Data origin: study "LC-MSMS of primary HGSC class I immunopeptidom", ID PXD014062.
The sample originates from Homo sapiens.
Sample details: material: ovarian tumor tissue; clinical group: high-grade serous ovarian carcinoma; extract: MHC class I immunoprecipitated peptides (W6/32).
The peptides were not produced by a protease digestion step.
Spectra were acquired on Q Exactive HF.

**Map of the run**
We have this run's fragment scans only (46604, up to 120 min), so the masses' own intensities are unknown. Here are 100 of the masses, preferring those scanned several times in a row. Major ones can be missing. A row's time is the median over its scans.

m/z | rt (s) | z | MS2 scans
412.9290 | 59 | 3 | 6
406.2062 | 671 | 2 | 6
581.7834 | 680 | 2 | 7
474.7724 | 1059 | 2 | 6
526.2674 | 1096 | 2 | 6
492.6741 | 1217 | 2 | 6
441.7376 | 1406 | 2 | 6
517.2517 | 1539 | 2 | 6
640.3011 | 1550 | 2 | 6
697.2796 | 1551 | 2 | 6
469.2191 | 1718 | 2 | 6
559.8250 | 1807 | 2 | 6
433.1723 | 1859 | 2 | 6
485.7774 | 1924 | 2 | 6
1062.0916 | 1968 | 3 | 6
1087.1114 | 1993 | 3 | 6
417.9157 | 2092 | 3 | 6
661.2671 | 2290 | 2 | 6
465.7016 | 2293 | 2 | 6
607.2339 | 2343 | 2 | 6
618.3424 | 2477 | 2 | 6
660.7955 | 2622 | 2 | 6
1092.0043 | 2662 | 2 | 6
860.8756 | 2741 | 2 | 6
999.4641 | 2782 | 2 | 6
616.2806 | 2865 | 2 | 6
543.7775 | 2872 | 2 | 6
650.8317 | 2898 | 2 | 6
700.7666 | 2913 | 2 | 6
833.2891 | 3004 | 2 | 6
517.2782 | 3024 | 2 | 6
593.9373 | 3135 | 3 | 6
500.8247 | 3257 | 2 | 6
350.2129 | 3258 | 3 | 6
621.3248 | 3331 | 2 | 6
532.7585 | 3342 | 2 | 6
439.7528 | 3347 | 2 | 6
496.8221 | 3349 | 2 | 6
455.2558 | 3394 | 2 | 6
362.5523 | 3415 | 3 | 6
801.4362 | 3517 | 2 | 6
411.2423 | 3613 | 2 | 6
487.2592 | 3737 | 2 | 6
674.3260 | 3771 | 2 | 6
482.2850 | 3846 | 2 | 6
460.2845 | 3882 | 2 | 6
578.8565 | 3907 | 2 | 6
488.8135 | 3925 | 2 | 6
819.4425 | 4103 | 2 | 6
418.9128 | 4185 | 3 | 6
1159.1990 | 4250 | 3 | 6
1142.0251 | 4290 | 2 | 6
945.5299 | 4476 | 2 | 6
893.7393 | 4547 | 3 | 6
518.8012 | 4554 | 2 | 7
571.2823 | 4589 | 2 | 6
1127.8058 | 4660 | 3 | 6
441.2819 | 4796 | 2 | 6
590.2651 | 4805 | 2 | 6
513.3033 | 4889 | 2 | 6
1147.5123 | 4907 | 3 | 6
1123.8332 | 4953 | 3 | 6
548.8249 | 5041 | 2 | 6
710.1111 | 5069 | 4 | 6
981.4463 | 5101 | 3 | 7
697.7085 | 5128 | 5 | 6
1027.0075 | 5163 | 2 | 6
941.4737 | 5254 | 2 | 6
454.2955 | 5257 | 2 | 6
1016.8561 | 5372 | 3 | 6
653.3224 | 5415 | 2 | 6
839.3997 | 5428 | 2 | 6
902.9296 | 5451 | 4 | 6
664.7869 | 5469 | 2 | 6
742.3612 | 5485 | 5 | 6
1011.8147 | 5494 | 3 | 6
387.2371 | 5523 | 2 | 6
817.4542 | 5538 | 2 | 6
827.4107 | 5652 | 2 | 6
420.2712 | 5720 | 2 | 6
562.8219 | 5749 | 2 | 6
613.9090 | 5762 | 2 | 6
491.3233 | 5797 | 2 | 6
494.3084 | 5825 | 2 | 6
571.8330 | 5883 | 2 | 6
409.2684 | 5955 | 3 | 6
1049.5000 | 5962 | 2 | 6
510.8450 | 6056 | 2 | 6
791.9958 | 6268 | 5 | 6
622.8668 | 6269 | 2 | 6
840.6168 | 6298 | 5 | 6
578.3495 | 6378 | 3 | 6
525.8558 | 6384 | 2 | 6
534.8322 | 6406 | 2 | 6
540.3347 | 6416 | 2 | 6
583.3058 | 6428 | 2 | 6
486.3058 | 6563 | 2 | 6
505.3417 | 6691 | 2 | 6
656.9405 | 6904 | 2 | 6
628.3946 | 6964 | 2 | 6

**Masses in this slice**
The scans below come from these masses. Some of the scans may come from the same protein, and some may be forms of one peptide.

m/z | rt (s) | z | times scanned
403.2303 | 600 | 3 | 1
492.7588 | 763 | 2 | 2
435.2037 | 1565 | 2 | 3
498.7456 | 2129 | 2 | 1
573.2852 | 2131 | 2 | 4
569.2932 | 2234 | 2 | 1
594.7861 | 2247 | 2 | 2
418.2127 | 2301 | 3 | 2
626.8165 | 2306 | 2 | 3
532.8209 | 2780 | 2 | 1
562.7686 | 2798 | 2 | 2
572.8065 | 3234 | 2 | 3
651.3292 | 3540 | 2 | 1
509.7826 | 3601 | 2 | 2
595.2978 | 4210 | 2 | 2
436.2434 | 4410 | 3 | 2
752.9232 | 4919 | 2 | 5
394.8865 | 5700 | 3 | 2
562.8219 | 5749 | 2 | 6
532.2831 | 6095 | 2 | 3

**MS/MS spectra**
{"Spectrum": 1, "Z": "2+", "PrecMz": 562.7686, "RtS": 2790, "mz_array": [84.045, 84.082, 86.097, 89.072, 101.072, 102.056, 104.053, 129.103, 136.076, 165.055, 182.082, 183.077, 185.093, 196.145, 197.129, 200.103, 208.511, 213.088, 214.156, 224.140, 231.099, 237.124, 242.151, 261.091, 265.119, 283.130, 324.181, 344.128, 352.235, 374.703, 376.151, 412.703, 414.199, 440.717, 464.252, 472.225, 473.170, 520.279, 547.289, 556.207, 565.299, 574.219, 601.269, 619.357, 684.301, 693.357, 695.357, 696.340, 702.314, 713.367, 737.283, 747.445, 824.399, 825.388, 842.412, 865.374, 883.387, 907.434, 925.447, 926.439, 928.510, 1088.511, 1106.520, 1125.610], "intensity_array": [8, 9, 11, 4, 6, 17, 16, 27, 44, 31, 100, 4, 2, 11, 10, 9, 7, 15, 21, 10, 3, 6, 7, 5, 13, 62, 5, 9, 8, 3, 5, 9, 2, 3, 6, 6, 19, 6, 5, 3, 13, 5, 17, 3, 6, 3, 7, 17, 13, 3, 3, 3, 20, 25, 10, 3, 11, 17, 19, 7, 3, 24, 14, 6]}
Peak assignments:
y1: 182.082
y2: 283.130
y7: 883.387
b2: 242.151
b6: 713.367
b7: 842.412
y2-H2O: 265.119
y6-H2O: 737.283
y7-H2O: 865.374
b2-H2O: 224.140
b3-H2O: 352.235
b5-NH3: 565.299
b6-H2O: 695.357
b6-NH3: 696.340
b7-H2O: 824.399
b7-NH3: 825.388
b7-H2O²⁺: 412.703
b8-H2O: 925.447
b8-NH3: 926.439
a1: 101.072
a2: 214.156
PD-CO internal: 185.093
PD internal: 213.088
ET internal: 231.099
ME internal: 261.091
PDM internal: 344.128
KPDM internal: 472.225
PDME internal: 473.170
PDMET internal: 574.219
immonium E-H2O: 84.045
immonium K-NH3: 84.082
immonium L/I: 86.097
immonium E: 102.056
immonium M: 104.053
immonium Y: 136.076
Likeliest peptide: QIKPDMETY
Match probability: 99%

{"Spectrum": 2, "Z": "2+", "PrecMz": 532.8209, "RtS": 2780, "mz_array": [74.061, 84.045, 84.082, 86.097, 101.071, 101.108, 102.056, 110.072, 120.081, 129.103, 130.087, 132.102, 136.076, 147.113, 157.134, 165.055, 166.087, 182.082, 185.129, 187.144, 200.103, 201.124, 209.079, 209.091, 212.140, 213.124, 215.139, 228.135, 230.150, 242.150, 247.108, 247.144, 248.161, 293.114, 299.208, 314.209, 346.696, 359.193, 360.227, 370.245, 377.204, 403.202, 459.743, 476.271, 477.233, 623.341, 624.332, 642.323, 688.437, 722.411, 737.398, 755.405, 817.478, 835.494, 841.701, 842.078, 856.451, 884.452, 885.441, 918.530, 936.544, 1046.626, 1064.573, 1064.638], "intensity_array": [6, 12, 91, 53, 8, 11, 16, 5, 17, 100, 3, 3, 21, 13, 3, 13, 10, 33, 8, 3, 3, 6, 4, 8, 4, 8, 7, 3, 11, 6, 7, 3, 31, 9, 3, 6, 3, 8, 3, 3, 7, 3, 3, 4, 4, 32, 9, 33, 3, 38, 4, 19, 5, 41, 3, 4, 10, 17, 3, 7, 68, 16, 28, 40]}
Peak assignments:
y1: 147.113
y2: 248.161
y3: 377.204
y4: 476.271
y5: 623.341
y6: 722.411
y7: 835.494
y8: 936.544
b2: 230.150
b6: 688.437
b7: 817.478
b8: 918.530
y1-H2O: 129.103
y1-NH3: 130.087
y3-H2O: 359.193
b2-H2O: 212.140
b2-NH3: 213.124
a1: 101.108
parent: 1064.638
TIV internal: 314.209
IVF internal: 360.227
FVET internal: 477.233
immonium T: 74.061
immonium E-H2O: 84.045
immonium K-NH3: 84.082
immonium L/I: 86.097
immonium E: 102.056
immonium F: 120.081
Likeliest peptide: KTIVFVETK
Match probability: 99%

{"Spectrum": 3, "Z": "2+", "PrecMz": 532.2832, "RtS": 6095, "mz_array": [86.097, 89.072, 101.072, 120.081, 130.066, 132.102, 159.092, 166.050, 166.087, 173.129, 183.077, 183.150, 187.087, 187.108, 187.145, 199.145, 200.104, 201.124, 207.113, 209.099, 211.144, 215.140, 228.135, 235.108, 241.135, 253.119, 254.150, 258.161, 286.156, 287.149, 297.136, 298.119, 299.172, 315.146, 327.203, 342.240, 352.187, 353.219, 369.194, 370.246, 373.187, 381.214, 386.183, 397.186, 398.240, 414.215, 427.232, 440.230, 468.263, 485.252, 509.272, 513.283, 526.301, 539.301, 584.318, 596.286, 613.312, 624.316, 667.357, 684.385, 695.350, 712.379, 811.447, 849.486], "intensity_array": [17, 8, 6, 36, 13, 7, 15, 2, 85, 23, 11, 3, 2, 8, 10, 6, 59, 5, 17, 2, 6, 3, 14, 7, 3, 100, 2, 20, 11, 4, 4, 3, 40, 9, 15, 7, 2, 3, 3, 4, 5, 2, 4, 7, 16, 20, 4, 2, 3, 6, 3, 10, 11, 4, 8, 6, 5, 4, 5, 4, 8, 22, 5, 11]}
Peak assignments:
y1: 166.087
y2: 253.119
y3: 352.187
b2: 200.104
b3: 299.172
b4: 398.240
b5: 526.301
b6: 712.379
b7: 811.447
y2-H2O: 235.108
b2-NH3: 183.077
b4-NH3: 381.214
b5-NH3: 509.272
b6-NH3: 695.350
a4: 370.246
a6: 684.385
VS internal: 187.108
VV internal: 199.145
QV internal: 228.135
WV-CO internal: 258.161
WV internal: 286.156
QW-CO internal: 287.149
QW internal: 315.146
QVV internal: 327.203
WVS internal: 373.187
VQW internal: 414.215
VVQW internal: 513.283
immonium Q: 101.072
immonium F: 120.081
immonium W: 159.092
Likeliest peptide: AQVVQWVSF
Match probability: 99%

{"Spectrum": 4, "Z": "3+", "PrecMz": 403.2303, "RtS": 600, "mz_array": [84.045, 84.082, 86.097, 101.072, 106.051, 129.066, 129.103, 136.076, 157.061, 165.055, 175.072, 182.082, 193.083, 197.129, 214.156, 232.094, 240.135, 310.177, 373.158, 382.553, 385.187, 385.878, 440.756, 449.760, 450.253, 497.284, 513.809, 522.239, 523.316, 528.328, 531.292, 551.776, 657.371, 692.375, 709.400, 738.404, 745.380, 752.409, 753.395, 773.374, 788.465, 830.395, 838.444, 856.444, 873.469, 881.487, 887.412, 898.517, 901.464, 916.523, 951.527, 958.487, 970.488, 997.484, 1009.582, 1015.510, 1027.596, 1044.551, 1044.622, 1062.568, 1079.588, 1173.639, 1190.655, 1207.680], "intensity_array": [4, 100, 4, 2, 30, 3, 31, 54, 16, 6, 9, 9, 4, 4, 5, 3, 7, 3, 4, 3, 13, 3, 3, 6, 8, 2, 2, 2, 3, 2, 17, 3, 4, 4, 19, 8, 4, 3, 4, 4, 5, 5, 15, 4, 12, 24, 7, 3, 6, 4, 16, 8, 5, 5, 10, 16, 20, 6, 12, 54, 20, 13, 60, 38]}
Peak assignments:
y1: 182.082
y2: 310.177
y5: 709.400
y6: 838.444
y7: 951.527
y8: 1079.588
b7: 898.517
b7²⁺: 449.760
b8²⁺: 513.809
y5-NH3: 692.375
y8-NH3: 1062.568
y8-H2O²⁺: 531.292
b2-NH3: 240.135
b7-NH3: 881.487
b7-H2O²⁺: 440.756
b8-NH3: 1009.582
parent: 1207.680
KRDK internal: 528.328
immonium E-H2O: 84.045
immonium K-NH3: 84.082
immonium L/I: 86.097
immonium Q: 101.072
immonium Y: 136.076
Likeliest peptide: KQIEKRDKY
Match probability: 99%

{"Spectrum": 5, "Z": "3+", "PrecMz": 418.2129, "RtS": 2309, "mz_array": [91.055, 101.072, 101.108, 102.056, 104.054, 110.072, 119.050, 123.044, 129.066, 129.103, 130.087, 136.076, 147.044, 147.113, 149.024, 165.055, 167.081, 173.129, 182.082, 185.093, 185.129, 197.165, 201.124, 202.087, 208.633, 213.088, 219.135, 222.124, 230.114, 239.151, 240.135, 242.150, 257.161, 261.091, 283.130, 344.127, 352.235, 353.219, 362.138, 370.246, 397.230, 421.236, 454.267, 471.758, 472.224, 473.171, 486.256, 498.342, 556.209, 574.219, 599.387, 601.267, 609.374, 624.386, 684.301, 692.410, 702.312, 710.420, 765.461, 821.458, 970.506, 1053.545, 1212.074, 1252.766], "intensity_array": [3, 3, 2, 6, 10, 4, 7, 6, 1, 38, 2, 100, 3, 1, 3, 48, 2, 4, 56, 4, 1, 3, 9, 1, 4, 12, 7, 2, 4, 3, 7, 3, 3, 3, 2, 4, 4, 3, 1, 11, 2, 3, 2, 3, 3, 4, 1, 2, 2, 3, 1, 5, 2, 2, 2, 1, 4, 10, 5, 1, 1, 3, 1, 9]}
Relative to scan 1, this peptide measures about 128.09 Da heavier. Shared peaks include scan 1's y1 and y2. Moved by the same mass: that scan's b2 to 370.246 (b3 here), b7 to 970.506 (b8 here).
Peak assignments:
y1: 182.082
y2: 283.130
b2: 257.161
b3: 370.246
b4: 498.342
b6: 710.420
b7²⁺: 421.236
b8: 970.506
b2-H2O: 239.151
b2-NH3: 240.135
b3-H2O: 352.235
b3-NH3: 353.219
b6-H2O: 692.410
b9-H2O: 1053.545
a1: 101.108
PD-CO internal: 185.093
PD internal: 213.088
QI internal: 242.150
ME internal: 261.091
PDM internal: 344.127
MET internal: 362.138
IKPD internal: 454.267
KPDM internal: 472.224
PDME internal: 473.171
PDMET internal: 574.219
immonium Q: 101.072
immonium E: 102.056
immonium M: 104.054
immonium Y: 136.076
Likeliest peptide: KQIKPDMETY
Match probability: 99%

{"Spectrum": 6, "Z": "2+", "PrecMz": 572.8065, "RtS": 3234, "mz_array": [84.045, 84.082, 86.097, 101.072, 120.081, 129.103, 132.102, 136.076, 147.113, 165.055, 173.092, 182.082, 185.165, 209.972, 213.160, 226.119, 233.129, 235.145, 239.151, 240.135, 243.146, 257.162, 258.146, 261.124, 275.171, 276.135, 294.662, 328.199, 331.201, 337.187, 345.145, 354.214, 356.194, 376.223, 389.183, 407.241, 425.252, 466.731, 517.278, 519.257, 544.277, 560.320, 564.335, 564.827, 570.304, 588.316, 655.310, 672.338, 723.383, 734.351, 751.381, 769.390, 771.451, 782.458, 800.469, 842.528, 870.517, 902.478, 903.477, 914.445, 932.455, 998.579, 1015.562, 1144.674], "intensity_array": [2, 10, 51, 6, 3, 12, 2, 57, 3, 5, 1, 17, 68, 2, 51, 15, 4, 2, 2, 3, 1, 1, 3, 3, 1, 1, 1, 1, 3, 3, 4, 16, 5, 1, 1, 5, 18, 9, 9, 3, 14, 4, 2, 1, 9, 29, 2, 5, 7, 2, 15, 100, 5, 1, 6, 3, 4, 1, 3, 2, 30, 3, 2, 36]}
Peak assignments:
y1: 182.082
y2: 345.145
y4: 544.277
y5: 672.338
y6: 769.390
y7: 932.455
y7²⁺: 466.731
b2: 213.160
b3: 376.223
b7: 800.469
y5-NH3: 655.310
b7-H2O: 782.458
a2: 185.165
PQ internal: 226.119
YP-CO internal: 233.129
QK internal: 257.162
YP internal: 261.124
QKA internal: 328.199
PQK internal: 354.214
YPQ internal: 389.183
PQKA internal: 425.252
YPQK internal: 517.278
PQKAY internal: 588.316
immonium Q-NH3: 84.045
immonium K-NH3: 84.082
immonium L/I: 86.097
immonium Q: 101.072
immonium Y: 136.076
Likeliest peptide: IVYPQKAYY
Match probability: 99%

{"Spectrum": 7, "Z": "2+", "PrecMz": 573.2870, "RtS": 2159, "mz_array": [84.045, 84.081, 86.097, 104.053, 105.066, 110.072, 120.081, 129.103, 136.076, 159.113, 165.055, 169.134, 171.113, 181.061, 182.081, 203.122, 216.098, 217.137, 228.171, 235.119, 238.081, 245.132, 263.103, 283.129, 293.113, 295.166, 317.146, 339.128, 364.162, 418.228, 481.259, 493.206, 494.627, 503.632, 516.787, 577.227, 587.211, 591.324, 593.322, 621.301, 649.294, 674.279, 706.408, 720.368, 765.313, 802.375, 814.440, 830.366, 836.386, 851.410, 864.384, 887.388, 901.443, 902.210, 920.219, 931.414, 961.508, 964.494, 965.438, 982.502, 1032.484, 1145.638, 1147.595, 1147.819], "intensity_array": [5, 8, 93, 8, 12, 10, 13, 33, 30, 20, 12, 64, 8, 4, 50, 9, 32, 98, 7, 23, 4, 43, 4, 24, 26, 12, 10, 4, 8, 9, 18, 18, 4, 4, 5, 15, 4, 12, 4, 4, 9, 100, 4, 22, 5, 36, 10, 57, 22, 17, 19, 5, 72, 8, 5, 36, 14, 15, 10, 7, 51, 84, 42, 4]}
Peak assignments:
y1: 182.081
y4: 577.227
y5: 674.279
y6: 802.375
y7: 901.443
y8: 1032.484
b2: 245.132
b6: 706.408
b7²⁺: 418.228
b8: 964.494
y2-H2O: 293.113
a2: 217.137
VK internal: 228.171
PH internal: 235.119
PHE internal: 364.162
PHEE internal: 493.206
immonium E-H2O: 84.045
immonium K-NH3: 84.081
immonium L/I: 86.097
immonium M: 104.053
immonium H: 110.072
immonium Y: 136.076
Likeliest peptide: IMVKPHEEY
Match probability: 99%

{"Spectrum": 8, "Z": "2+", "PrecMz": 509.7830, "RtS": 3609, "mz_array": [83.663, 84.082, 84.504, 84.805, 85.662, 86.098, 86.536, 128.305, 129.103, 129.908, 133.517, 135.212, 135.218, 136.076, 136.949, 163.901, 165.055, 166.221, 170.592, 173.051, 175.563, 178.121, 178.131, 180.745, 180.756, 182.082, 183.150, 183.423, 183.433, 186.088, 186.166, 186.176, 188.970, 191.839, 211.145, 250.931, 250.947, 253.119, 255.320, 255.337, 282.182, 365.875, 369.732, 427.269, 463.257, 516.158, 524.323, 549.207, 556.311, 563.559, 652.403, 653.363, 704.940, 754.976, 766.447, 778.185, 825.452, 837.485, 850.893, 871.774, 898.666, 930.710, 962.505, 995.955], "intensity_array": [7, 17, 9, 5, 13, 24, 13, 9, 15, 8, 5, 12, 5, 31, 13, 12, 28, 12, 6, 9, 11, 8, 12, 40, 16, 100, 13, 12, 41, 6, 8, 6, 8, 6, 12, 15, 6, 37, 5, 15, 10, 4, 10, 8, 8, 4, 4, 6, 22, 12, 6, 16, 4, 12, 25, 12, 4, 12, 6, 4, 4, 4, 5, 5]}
Peak assignments:
y1: 182.082
y2: 253.119
y4: 463.257
b2: 186.088
b4: 427.269
b5: 556.311
b6: 653.363
b7: 766.447
b8: 837.485
PLA internal: 282.182
immonium K-NH3: 84.082
immonium L/I: 86.098
immonium Y: 136.076
Likeliest peptide: GQKLEPLAY
Match probability: 99%

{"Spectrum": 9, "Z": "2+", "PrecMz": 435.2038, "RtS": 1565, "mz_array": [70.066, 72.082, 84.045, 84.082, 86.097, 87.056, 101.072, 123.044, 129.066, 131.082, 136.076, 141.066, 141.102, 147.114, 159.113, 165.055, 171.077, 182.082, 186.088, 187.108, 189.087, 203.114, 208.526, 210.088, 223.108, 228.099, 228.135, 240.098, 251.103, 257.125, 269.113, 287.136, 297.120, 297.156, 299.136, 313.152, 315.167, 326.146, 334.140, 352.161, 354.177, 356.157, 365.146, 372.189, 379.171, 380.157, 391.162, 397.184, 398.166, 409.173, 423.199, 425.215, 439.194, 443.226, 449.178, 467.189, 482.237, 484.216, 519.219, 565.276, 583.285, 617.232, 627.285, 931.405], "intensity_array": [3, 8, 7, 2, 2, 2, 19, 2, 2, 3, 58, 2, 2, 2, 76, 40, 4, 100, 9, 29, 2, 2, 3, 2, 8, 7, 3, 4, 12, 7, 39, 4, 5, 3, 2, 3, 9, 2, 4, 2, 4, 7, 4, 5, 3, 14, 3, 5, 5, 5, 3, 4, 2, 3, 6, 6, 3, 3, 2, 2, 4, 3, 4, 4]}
Peak assignments:
y1: 182.082
y2: 269.113
b2: 187.108
b3: 315.167
b4: 372.189
b5: 443.226
y2-H2O: 251.103
y4-H2O: 409.173
b3-H2O: 297.156
b4-H2O: 354.177
b5-H2O: 425.215
b6-H2O: 482.237
b7-H2O: 583.285
a2: 159.113
GA internal: 129.066
TS-H2O internal: 171.077
QG internal: 186.088
TS internal: 189.087
VQ internal: 228.135
QGA internal: 257.125
GAGT internal: 287.136
immonium V: 72.082
immonium Q-NH3: 84.045
immonium Q: 101.072
immonium Y: 136.076
Likeliest peptide: SVQGAGTSY
Match probability: 99%

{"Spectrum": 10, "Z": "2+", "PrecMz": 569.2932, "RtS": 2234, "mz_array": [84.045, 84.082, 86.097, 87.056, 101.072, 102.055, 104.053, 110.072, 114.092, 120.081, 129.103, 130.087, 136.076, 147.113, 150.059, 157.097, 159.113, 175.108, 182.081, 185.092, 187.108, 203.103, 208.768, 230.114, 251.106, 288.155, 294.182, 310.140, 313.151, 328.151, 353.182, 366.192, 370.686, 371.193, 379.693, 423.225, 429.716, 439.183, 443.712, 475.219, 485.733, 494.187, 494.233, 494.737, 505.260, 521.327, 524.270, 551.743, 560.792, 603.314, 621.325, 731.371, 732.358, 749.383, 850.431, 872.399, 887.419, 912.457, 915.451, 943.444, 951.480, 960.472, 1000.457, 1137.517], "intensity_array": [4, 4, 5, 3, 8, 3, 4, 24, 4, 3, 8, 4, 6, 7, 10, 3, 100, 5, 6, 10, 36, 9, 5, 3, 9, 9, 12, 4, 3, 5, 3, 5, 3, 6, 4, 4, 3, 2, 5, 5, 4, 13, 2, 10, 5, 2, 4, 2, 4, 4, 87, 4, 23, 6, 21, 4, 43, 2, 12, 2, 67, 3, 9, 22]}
Peak assignments:
y1: 147.113
y2: 294.182
y3: 423.225
y4: 524.270
y5: 621.325
y6: 749.383
y7: 850.431
y8: 951.480
b2: 187.108
b3: 288.155
y1-H2O: 129.103
y1-NH3: 130.087
y5-H2O: 603.314
y6-H2O: 731.371
y6-NH3: 732.358
y6-H2O²⁺: 366.192
b4-H2O: 371.193
a2: 159.113
TT-CO internal: 175.108
TT-H2O internal: 185.092
TT internal: 203.103
TQ internal: 230.114
PTE-H2O internal: 310.140
PTE internal: 328.151
PTEF internal: 475.219
immonium E-H2O: 84.045
immonium K-NH3: 84.082
immonium Q: 101.072
immonium E: 102.055
immonium F: 120.081
Likeliest peptide: SVTTQPTEFK
Match probability: 99%

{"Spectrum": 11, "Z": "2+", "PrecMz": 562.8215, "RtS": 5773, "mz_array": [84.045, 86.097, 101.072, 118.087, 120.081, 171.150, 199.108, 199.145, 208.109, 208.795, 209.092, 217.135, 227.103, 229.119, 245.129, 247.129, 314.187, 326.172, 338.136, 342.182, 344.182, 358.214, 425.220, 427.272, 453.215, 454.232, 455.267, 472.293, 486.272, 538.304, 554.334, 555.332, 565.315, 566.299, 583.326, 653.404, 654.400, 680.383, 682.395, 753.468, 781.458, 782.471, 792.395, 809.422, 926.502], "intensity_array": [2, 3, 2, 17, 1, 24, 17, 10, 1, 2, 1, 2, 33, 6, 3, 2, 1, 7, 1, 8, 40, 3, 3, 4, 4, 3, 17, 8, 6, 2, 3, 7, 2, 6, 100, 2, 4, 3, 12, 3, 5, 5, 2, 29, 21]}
Peak assignments:
y1: 118.087
y2: 247.129
y3: 344.182
y8: 926.502
b2: 199.145
b6: 653.404
b7: 781.458
y2-H2O: 229.119
y3-H2O: 326.172
y4-H2O: 454.232
a2: 171.150
a7: 753.468
PPF internal: 342.182
PFL internal: 358.214
PPFL internal: 455.267
PFLQ internal: 486.272
PPFLQ internal: 583.326
PPFLQP internal: 680.383
immonium E-H2O: 84.045
immonium L/I: 86.097
immonium Q: 101.072
immonium F: 120.081
Likeliest peptide: VVPPFLQPEV
Match probability: 99%

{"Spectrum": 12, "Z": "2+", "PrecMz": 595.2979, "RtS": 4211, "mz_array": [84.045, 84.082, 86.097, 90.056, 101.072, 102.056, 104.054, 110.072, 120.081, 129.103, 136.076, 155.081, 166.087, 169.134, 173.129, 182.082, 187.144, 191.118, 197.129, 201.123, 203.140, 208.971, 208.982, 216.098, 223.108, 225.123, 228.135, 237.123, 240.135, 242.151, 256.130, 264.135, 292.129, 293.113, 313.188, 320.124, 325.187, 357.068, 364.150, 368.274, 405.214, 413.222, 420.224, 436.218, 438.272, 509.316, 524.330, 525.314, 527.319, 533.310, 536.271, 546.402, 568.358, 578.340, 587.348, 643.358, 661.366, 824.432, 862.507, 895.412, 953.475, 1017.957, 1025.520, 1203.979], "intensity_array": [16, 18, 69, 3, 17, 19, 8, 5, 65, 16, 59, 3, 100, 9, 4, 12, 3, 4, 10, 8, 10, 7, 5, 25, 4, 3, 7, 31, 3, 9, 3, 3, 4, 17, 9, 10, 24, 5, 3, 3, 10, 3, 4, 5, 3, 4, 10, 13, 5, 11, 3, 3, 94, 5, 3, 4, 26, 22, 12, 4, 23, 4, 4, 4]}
Peak assignments:
y1: 166.087
y2: 237.123
b3: 420.224
b4: 533.310
b5: 661.366
b6: 824.432
b7: 953.475
b2-NH3: 240.135
b5-H2O: 643.358
IQ internal: 242.151
QY-CO internal: 264.135
QY internal: 292.129
YE internal: 293.113
YEA internal: 364.150
QYI internal: 405.214
immonium E-H2O: 84.045
immonium K-NH3: 84.082
immonium L/I: 86.097
immonium Q: 101.072
immonium E: 102.056
immonium F: 120.081
immonium Y: 136.076
Likeliest peptide: KQYIQYEAF
Match probability: 99%

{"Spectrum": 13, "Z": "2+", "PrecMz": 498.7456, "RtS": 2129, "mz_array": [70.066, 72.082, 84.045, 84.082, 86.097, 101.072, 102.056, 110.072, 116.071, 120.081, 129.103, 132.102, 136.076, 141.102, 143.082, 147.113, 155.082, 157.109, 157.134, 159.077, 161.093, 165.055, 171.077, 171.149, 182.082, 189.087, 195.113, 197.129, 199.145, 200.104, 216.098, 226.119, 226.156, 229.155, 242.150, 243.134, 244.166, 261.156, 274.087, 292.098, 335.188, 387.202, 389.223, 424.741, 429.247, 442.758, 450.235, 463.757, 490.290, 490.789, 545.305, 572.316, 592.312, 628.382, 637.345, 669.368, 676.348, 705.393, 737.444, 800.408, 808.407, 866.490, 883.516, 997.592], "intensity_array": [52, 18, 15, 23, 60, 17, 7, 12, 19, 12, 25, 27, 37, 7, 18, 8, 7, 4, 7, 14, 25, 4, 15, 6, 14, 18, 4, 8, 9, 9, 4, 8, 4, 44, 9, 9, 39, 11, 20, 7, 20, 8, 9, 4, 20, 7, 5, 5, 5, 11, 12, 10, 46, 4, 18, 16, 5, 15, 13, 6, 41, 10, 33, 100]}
Peak assignments:
y1: 147.113
y2: 244.166
y5: 429.247
y6: 592.312
y7: 705.393
y8: 808.407
b2: 189.087
b3: 292.098
y1-H2O: 129.103
y2-H2O: 226.156
b2-H2O: 171.077
b3-H2O: 274.087
a2: 161.093
GAP internal: 226.119
immonium P: 70.066
immonium K-NH3: 84.082
immonium L/I: 86.097
immonium Y: 136.076
Likeliest peptide: STCIYGGAPK
Match probability: 99%

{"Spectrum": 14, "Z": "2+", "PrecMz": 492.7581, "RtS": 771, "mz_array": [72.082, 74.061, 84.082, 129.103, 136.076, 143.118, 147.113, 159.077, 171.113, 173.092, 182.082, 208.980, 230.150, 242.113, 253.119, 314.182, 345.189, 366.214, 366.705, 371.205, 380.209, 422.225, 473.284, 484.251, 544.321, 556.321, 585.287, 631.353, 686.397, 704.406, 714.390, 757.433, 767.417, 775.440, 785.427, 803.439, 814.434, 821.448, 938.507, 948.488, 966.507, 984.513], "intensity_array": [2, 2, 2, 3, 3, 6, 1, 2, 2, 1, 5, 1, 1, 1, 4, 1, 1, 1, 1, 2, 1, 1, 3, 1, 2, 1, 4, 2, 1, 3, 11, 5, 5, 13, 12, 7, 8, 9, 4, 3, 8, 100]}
Peak assignments:
y1: 182.082
y2: 253.119
b3: 345.189
b4: 473.284
b6: 631.353
b7²⁺: 366.705
b8: 803.439
b5-H2O: 556.321
b7-H2O: 714.390
b8-H2O: 785.427
a8: 775.440
parent-NH3²⁺: 484.251
parent: 984.513
immonium T: 74.061
immonium K-NH3: 84.082
immonium Y: 136.076
Likeliest peptide: RSTKTGTAY
Match probability: 99%

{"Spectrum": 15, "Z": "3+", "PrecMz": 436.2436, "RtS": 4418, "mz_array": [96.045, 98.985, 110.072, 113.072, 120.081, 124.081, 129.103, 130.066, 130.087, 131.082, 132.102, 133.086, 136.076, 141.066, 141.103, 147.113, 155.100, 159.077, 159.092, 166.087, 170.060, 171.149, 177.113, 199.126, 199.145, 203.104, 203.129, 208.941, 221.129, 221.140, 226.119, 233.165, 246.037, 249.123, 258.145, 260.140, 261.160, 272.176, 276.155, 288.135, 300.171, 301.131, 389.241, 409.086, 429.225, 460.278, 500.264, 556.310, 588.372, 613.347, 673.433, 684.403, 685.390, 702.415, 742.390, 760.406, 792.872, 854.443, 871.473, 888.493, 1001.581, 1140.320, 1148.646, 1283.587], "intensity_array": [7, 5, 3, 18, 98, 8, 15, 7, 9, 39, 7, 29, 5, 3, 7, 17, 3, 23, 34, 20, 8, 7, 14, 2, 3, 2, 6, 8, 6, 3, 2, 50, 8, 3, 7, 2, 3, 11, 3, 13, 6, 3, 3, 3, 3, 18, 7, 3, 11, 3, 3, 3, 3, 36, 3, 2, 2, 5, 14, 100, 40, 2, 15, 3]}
Peak assignments:
y1: 147.113
y2: 276.155
y3: 389.241
y4: 460.278
y5: 588.372
y6: 702.415
y7: 888.493
y8: 1001.581
y9: 1148.646
b2: 159.077
y1-H2O: 129.103
y1-NH3: 130.087
y2-H2O: 258.145
y6-H2O: 684.403
y6-NH3: 685.390
y7-NH3: 871.473
b2-H2O: 141.066
b3-H2O: 288.135
a2: 131.082
TF-CO internal: 221.129
FI-CO internal: 233.165
TF internal: 249.123
FI internal: 261.160
IW-CO internal: 272.176
IW internal: 300.171
WN internal: 301.131
WNK internal: 429.225
WNKA internal: 500.264
immonium F: 120.081
immonium W: 159.092
Likeliest peptide: GTFIWNKALEK
Match probability: 99%

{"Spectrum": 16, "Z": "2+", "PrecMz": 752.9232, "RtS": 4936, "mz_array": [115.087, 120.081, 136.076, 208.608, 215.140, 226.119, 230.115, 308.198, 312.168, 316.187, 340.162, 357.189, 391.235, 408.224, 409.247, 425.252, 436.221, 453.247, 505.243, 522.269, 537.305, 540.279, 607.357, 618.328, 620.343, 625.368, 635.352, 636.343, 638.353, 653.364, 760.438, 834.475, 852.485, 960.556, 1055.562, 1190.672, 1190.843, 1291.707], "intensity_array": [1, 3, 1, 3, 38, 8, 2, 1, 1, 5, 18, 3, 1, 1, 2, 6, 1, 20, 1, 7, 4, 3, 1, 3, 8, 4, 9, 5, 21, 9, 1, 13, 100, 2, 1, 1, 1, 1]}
Peak assignments:
y2: 215.140
y3: 316.187
y8: 852.485
b5: 540.279
b6: 653.364
b9: 960.556
y8-H2O: 834.475
b4-H2O: 408.224
b5-H2O: 522.269
b6-H2O: 635.352
b6-NH3: 636.343
a6: 625.368
PQ internal: 226.119
TQ internal: 230.115
IPP internal: 308.198
PQN internal: 340.162
PPLT internal: 409.247
LPQN internal: 453.247
PPLTQ internal: 537.305
PPLTQT internal: 638.353
Likeliest peptide: SLPQNIPPLTQTPV
Match probability: 90%

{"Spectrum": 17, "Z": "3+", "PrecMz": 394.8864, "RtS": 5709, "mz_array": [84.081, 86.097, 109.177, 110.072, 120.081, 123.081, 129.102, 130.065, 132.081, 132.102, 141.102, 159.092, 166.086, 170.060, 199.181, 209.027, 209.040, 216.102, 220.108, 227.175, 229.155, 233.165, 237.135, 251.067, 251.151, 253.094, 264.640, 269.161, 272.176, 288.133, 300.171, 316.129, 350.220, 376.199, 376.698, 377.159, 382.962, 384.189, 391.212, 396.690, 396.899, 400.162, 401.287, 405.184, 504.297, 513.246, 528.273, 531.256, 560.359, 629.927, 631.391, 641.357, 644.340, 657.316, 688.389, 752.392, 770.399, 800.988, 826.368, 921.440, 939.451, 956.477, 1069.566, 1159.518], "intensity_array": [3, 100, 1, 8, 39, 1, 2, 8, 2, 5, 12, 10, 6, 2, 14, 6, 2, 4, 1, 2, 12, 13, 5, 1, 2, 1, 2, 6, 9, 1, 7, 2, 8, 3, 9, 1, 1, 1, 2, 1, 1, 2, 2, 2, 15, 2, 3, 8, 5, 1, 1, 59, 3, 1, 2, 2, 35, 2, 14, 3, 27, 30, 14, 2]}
Peak assignments:
y1: 132.102
y3: 401.287
y4: 504.297
y5: 641.357
y6: 770.399
y7: 956.477
y8: 1069.566
b2: 227.175
y6-H2O: 752.392
y6-H2O²⁺: 376.698
y7-NH3: 939.451
a2: 199.181
LW-CO internal: 272.176
WE-CO internal: 288.133
LW internal: 300.171
WE internal: 316.129
immonium L/I: 86.097
immonium H: 110.072
immonium W: 159.092
Likeliest peptide: ILWEHCIRL
Match probability: 99%

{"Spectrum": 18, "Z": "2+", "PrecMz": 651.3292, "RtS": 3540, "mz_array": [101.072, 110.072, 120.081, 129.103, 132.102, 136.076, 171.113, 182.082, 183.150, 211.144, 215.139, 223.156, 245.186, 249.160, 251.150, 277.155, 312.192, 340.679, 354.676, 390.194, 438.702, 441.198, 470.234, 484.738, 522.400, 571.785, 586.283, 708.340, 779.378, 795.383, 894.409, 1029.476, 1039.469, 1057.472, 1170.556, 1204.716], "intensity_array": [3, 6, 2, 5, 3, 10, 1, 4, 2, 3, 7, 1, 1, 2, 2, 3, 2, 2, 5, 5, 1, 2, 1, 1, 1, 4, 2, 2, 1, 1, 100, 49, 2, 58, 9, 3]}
Peak assignments:
y1: 132.102
y2: 245.186
b4: 470.234
b6: 708.340
b6²⁺: 354.676
b7: 779.378
b7²⁺: 390.194
b8: 894.409
b9: 1057.472
b10: 1170.556
b8-H2O²⁺: 438.702
b9-H2O: 1039.469
a9: 1029.476
YL-CO internal: 249.160
YL internal: 277.155
immonium H: 110.072
immonium Y: 136.076
Likeliest peptide: RPSETHADYLL
Match probability: 99%

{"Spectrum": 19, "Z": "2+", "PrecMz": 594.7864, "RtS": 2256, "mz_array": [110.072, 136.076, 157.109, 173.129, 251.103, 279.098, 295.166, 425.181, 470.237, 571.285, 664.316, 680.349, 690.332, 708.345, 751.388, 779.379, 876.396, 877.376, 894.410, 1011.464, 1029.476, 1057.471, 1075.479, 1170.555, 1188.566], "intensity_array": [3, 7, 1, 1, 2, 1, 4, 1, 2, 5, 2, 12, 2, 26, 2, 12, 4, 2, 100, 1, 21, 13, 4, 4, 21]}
Relative to scan 18, the neutral mass is about 113.09 Da lighter. The peaks in common include scan 18's b4, b6, b7, b8 and b9.
Peak assignments:
y2: 295.166
b4: 470.237
b5: 571.285
b6: 708.345
b7: 779.379
b8: 894.410
b9: 1057.471
b6-H2O: 690.332
b8-H2O: 876.396
b8-NH3: 877.376
a6: 680.349
a7: 751.388
a9: 1029.476
parent: 1188.566
DY-CO internal: 251.103
DY internal: 279.098
THAD internal: 425.181
immonium H: 110.072
immonium Y: 136.076
Likeliest peptide: RPSETHADYL
Match probability: 99%

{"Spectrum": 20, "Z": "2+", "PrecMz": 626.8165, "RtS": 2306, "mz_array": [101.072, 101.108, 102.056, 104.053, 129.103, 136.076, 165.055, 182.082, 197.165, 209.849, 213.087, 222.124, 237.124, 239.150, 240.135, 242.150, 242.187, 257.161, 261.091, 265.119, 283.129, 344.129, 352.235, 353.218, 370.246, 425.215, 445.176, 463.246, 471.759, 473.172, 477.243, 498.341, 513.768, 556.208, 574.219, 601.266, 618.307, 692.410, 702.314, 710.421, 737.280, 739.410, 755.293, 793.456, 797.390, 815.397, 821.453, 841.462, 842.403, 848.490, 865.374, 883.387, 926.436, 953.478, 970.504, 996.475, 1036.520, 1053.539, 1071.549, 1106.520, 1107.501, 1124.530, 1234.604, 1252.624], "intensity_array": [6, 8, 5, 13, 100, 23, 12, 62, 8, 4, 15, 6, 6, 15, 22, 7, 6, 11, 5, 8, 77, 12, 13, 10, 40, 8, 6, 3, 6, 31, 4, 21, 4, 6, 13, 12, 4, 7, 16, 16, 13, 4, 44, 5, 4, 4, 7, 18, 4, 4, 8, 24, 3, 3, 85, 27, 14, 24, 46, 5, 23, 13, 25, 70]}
The same neutral mass as scan 5, at another charge and at about the same time. Shared peaks include that scan's b2, b3, b4, b6, b8, y1 and y2.
Peak assignments:
y1: 182.082
y2: 283.129
y6: 755.293
y7: 883.387
y8: 996.475
y9: 1124.530
b2: 257.161
b3: 370.246
b4: 498.341
b6: 710.421
b7: 841.462
b8: 970.504
b9: 1071.549
y2-H2O: 265.119
y6-H2O: 737.280
y7-H2O: 865.374
y9-H2O: 1106.520
y9-NH3: 1107.501
b2-H2O: 239.150
b2-NH3: 240.135
b3-H2O: 352.235
b3-NH3: 353.218
b6-H2O: 692.410
b8-NH3: 953.478
b8-NH3²⁺: 477.243
b9-H2O: 1053.539
a1: 101.108
parent-NH3²⁺: 618.307
parent: 1252.624
PD internal: 213.087
QI internal: 242.150
IK internal: 242.187
ME internal: 261.091
PDM internal: 344.129
PDME internal: 473.172
PDMET internal: 574.219
immonium Q: 101.072
immonium E: 102.056
immonium M: 104.053
immonium Y: 136.076
Likeliest peptide: KQIKPDMETY
Match probability: 99%

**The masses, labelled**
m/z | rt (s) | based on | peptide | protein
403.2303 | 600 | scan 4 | KQIEKRDKY | SYF2
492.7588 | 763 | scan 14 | RSTKTGTAY | DDX5
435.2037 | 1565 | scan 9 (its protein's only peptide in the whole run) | SVQGAGTSY | CFLAR (rests on one peptide)
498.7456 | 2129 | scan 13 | STCIYGGAPK | DDX5 (or a close relative)
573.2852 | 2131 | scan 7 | IMVKPHEEY | NHP2
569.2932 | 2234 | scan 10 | SVTTQPTEFK | POLDIP3
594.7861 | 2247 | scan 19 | RPSETHADYL | XIAP
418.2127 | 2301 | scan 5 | KQIKPDMETY | SYF2
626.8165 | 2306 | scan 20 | KQIKPDMETY | SYF2
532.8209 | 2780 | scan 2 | KTIVFVETK | DDX5
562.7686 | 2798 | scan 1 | QIKPDMETY | SYF2
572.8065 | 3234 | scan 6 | IVYPQKAYY | XPR1
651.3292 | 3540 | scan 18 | RPSETHADYLL | XIAP
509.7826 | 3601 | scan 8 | GQKLEPLAY | BHLHE41
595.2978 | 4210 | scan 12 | KQYIQYEAF | XPR1
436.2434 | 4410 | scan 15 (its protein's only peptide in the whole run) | GTFIWNKALEK | CACTIN (rests on one peptide)
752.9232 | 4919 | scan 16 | SLPQNIPPLTQTPV | CSN2 of Bos taurus, a contaminant
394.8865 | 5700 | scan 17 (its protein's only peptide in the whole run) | ILWEHCIRL | VPS50 (rests on one peptide)
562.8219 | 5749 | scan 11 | VVPPFLQPEV | CSN2 of Bos taurus, a contaminant
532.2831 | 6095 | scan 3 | AQVVQWVSF | EEF1G

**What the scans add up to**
- Scans 1, 4, 5 and 20: 3 peptides of Pre-mRNA-splicing factor SYF2 (SYF2, O95926). These scans cover residues 140-149 and 188-196 of its 243 residues.
- Scans 2, 13 and 14: 3 peptides of Probable ATP-dependent RNA helicase DDX5 (DDX5, P17844). These scans cover residues 198-207, 343-351 and 434-442 of its 614 residues. 1 of the peptides could also come from a close relative.
- Scans 6 and 12: 2 peptides of Solute carrier family 53 member 1 (XPR1, Q9UBH6). These scans cover residues 17-25 and 551-559 of its 696 residues.
- Scans 11 and 16: 2 peptides of Beta-casein (CSN2, P02666, Bos taurus), a common contaminant. These scans cover residues 84-107 of its 224 residues.
- Scans 18 and 19: 2 peptides of E3 ubiquitin-protein ligase XIAP (XIAP, P98170). These scans cover residues 131-141 of its 497 residues.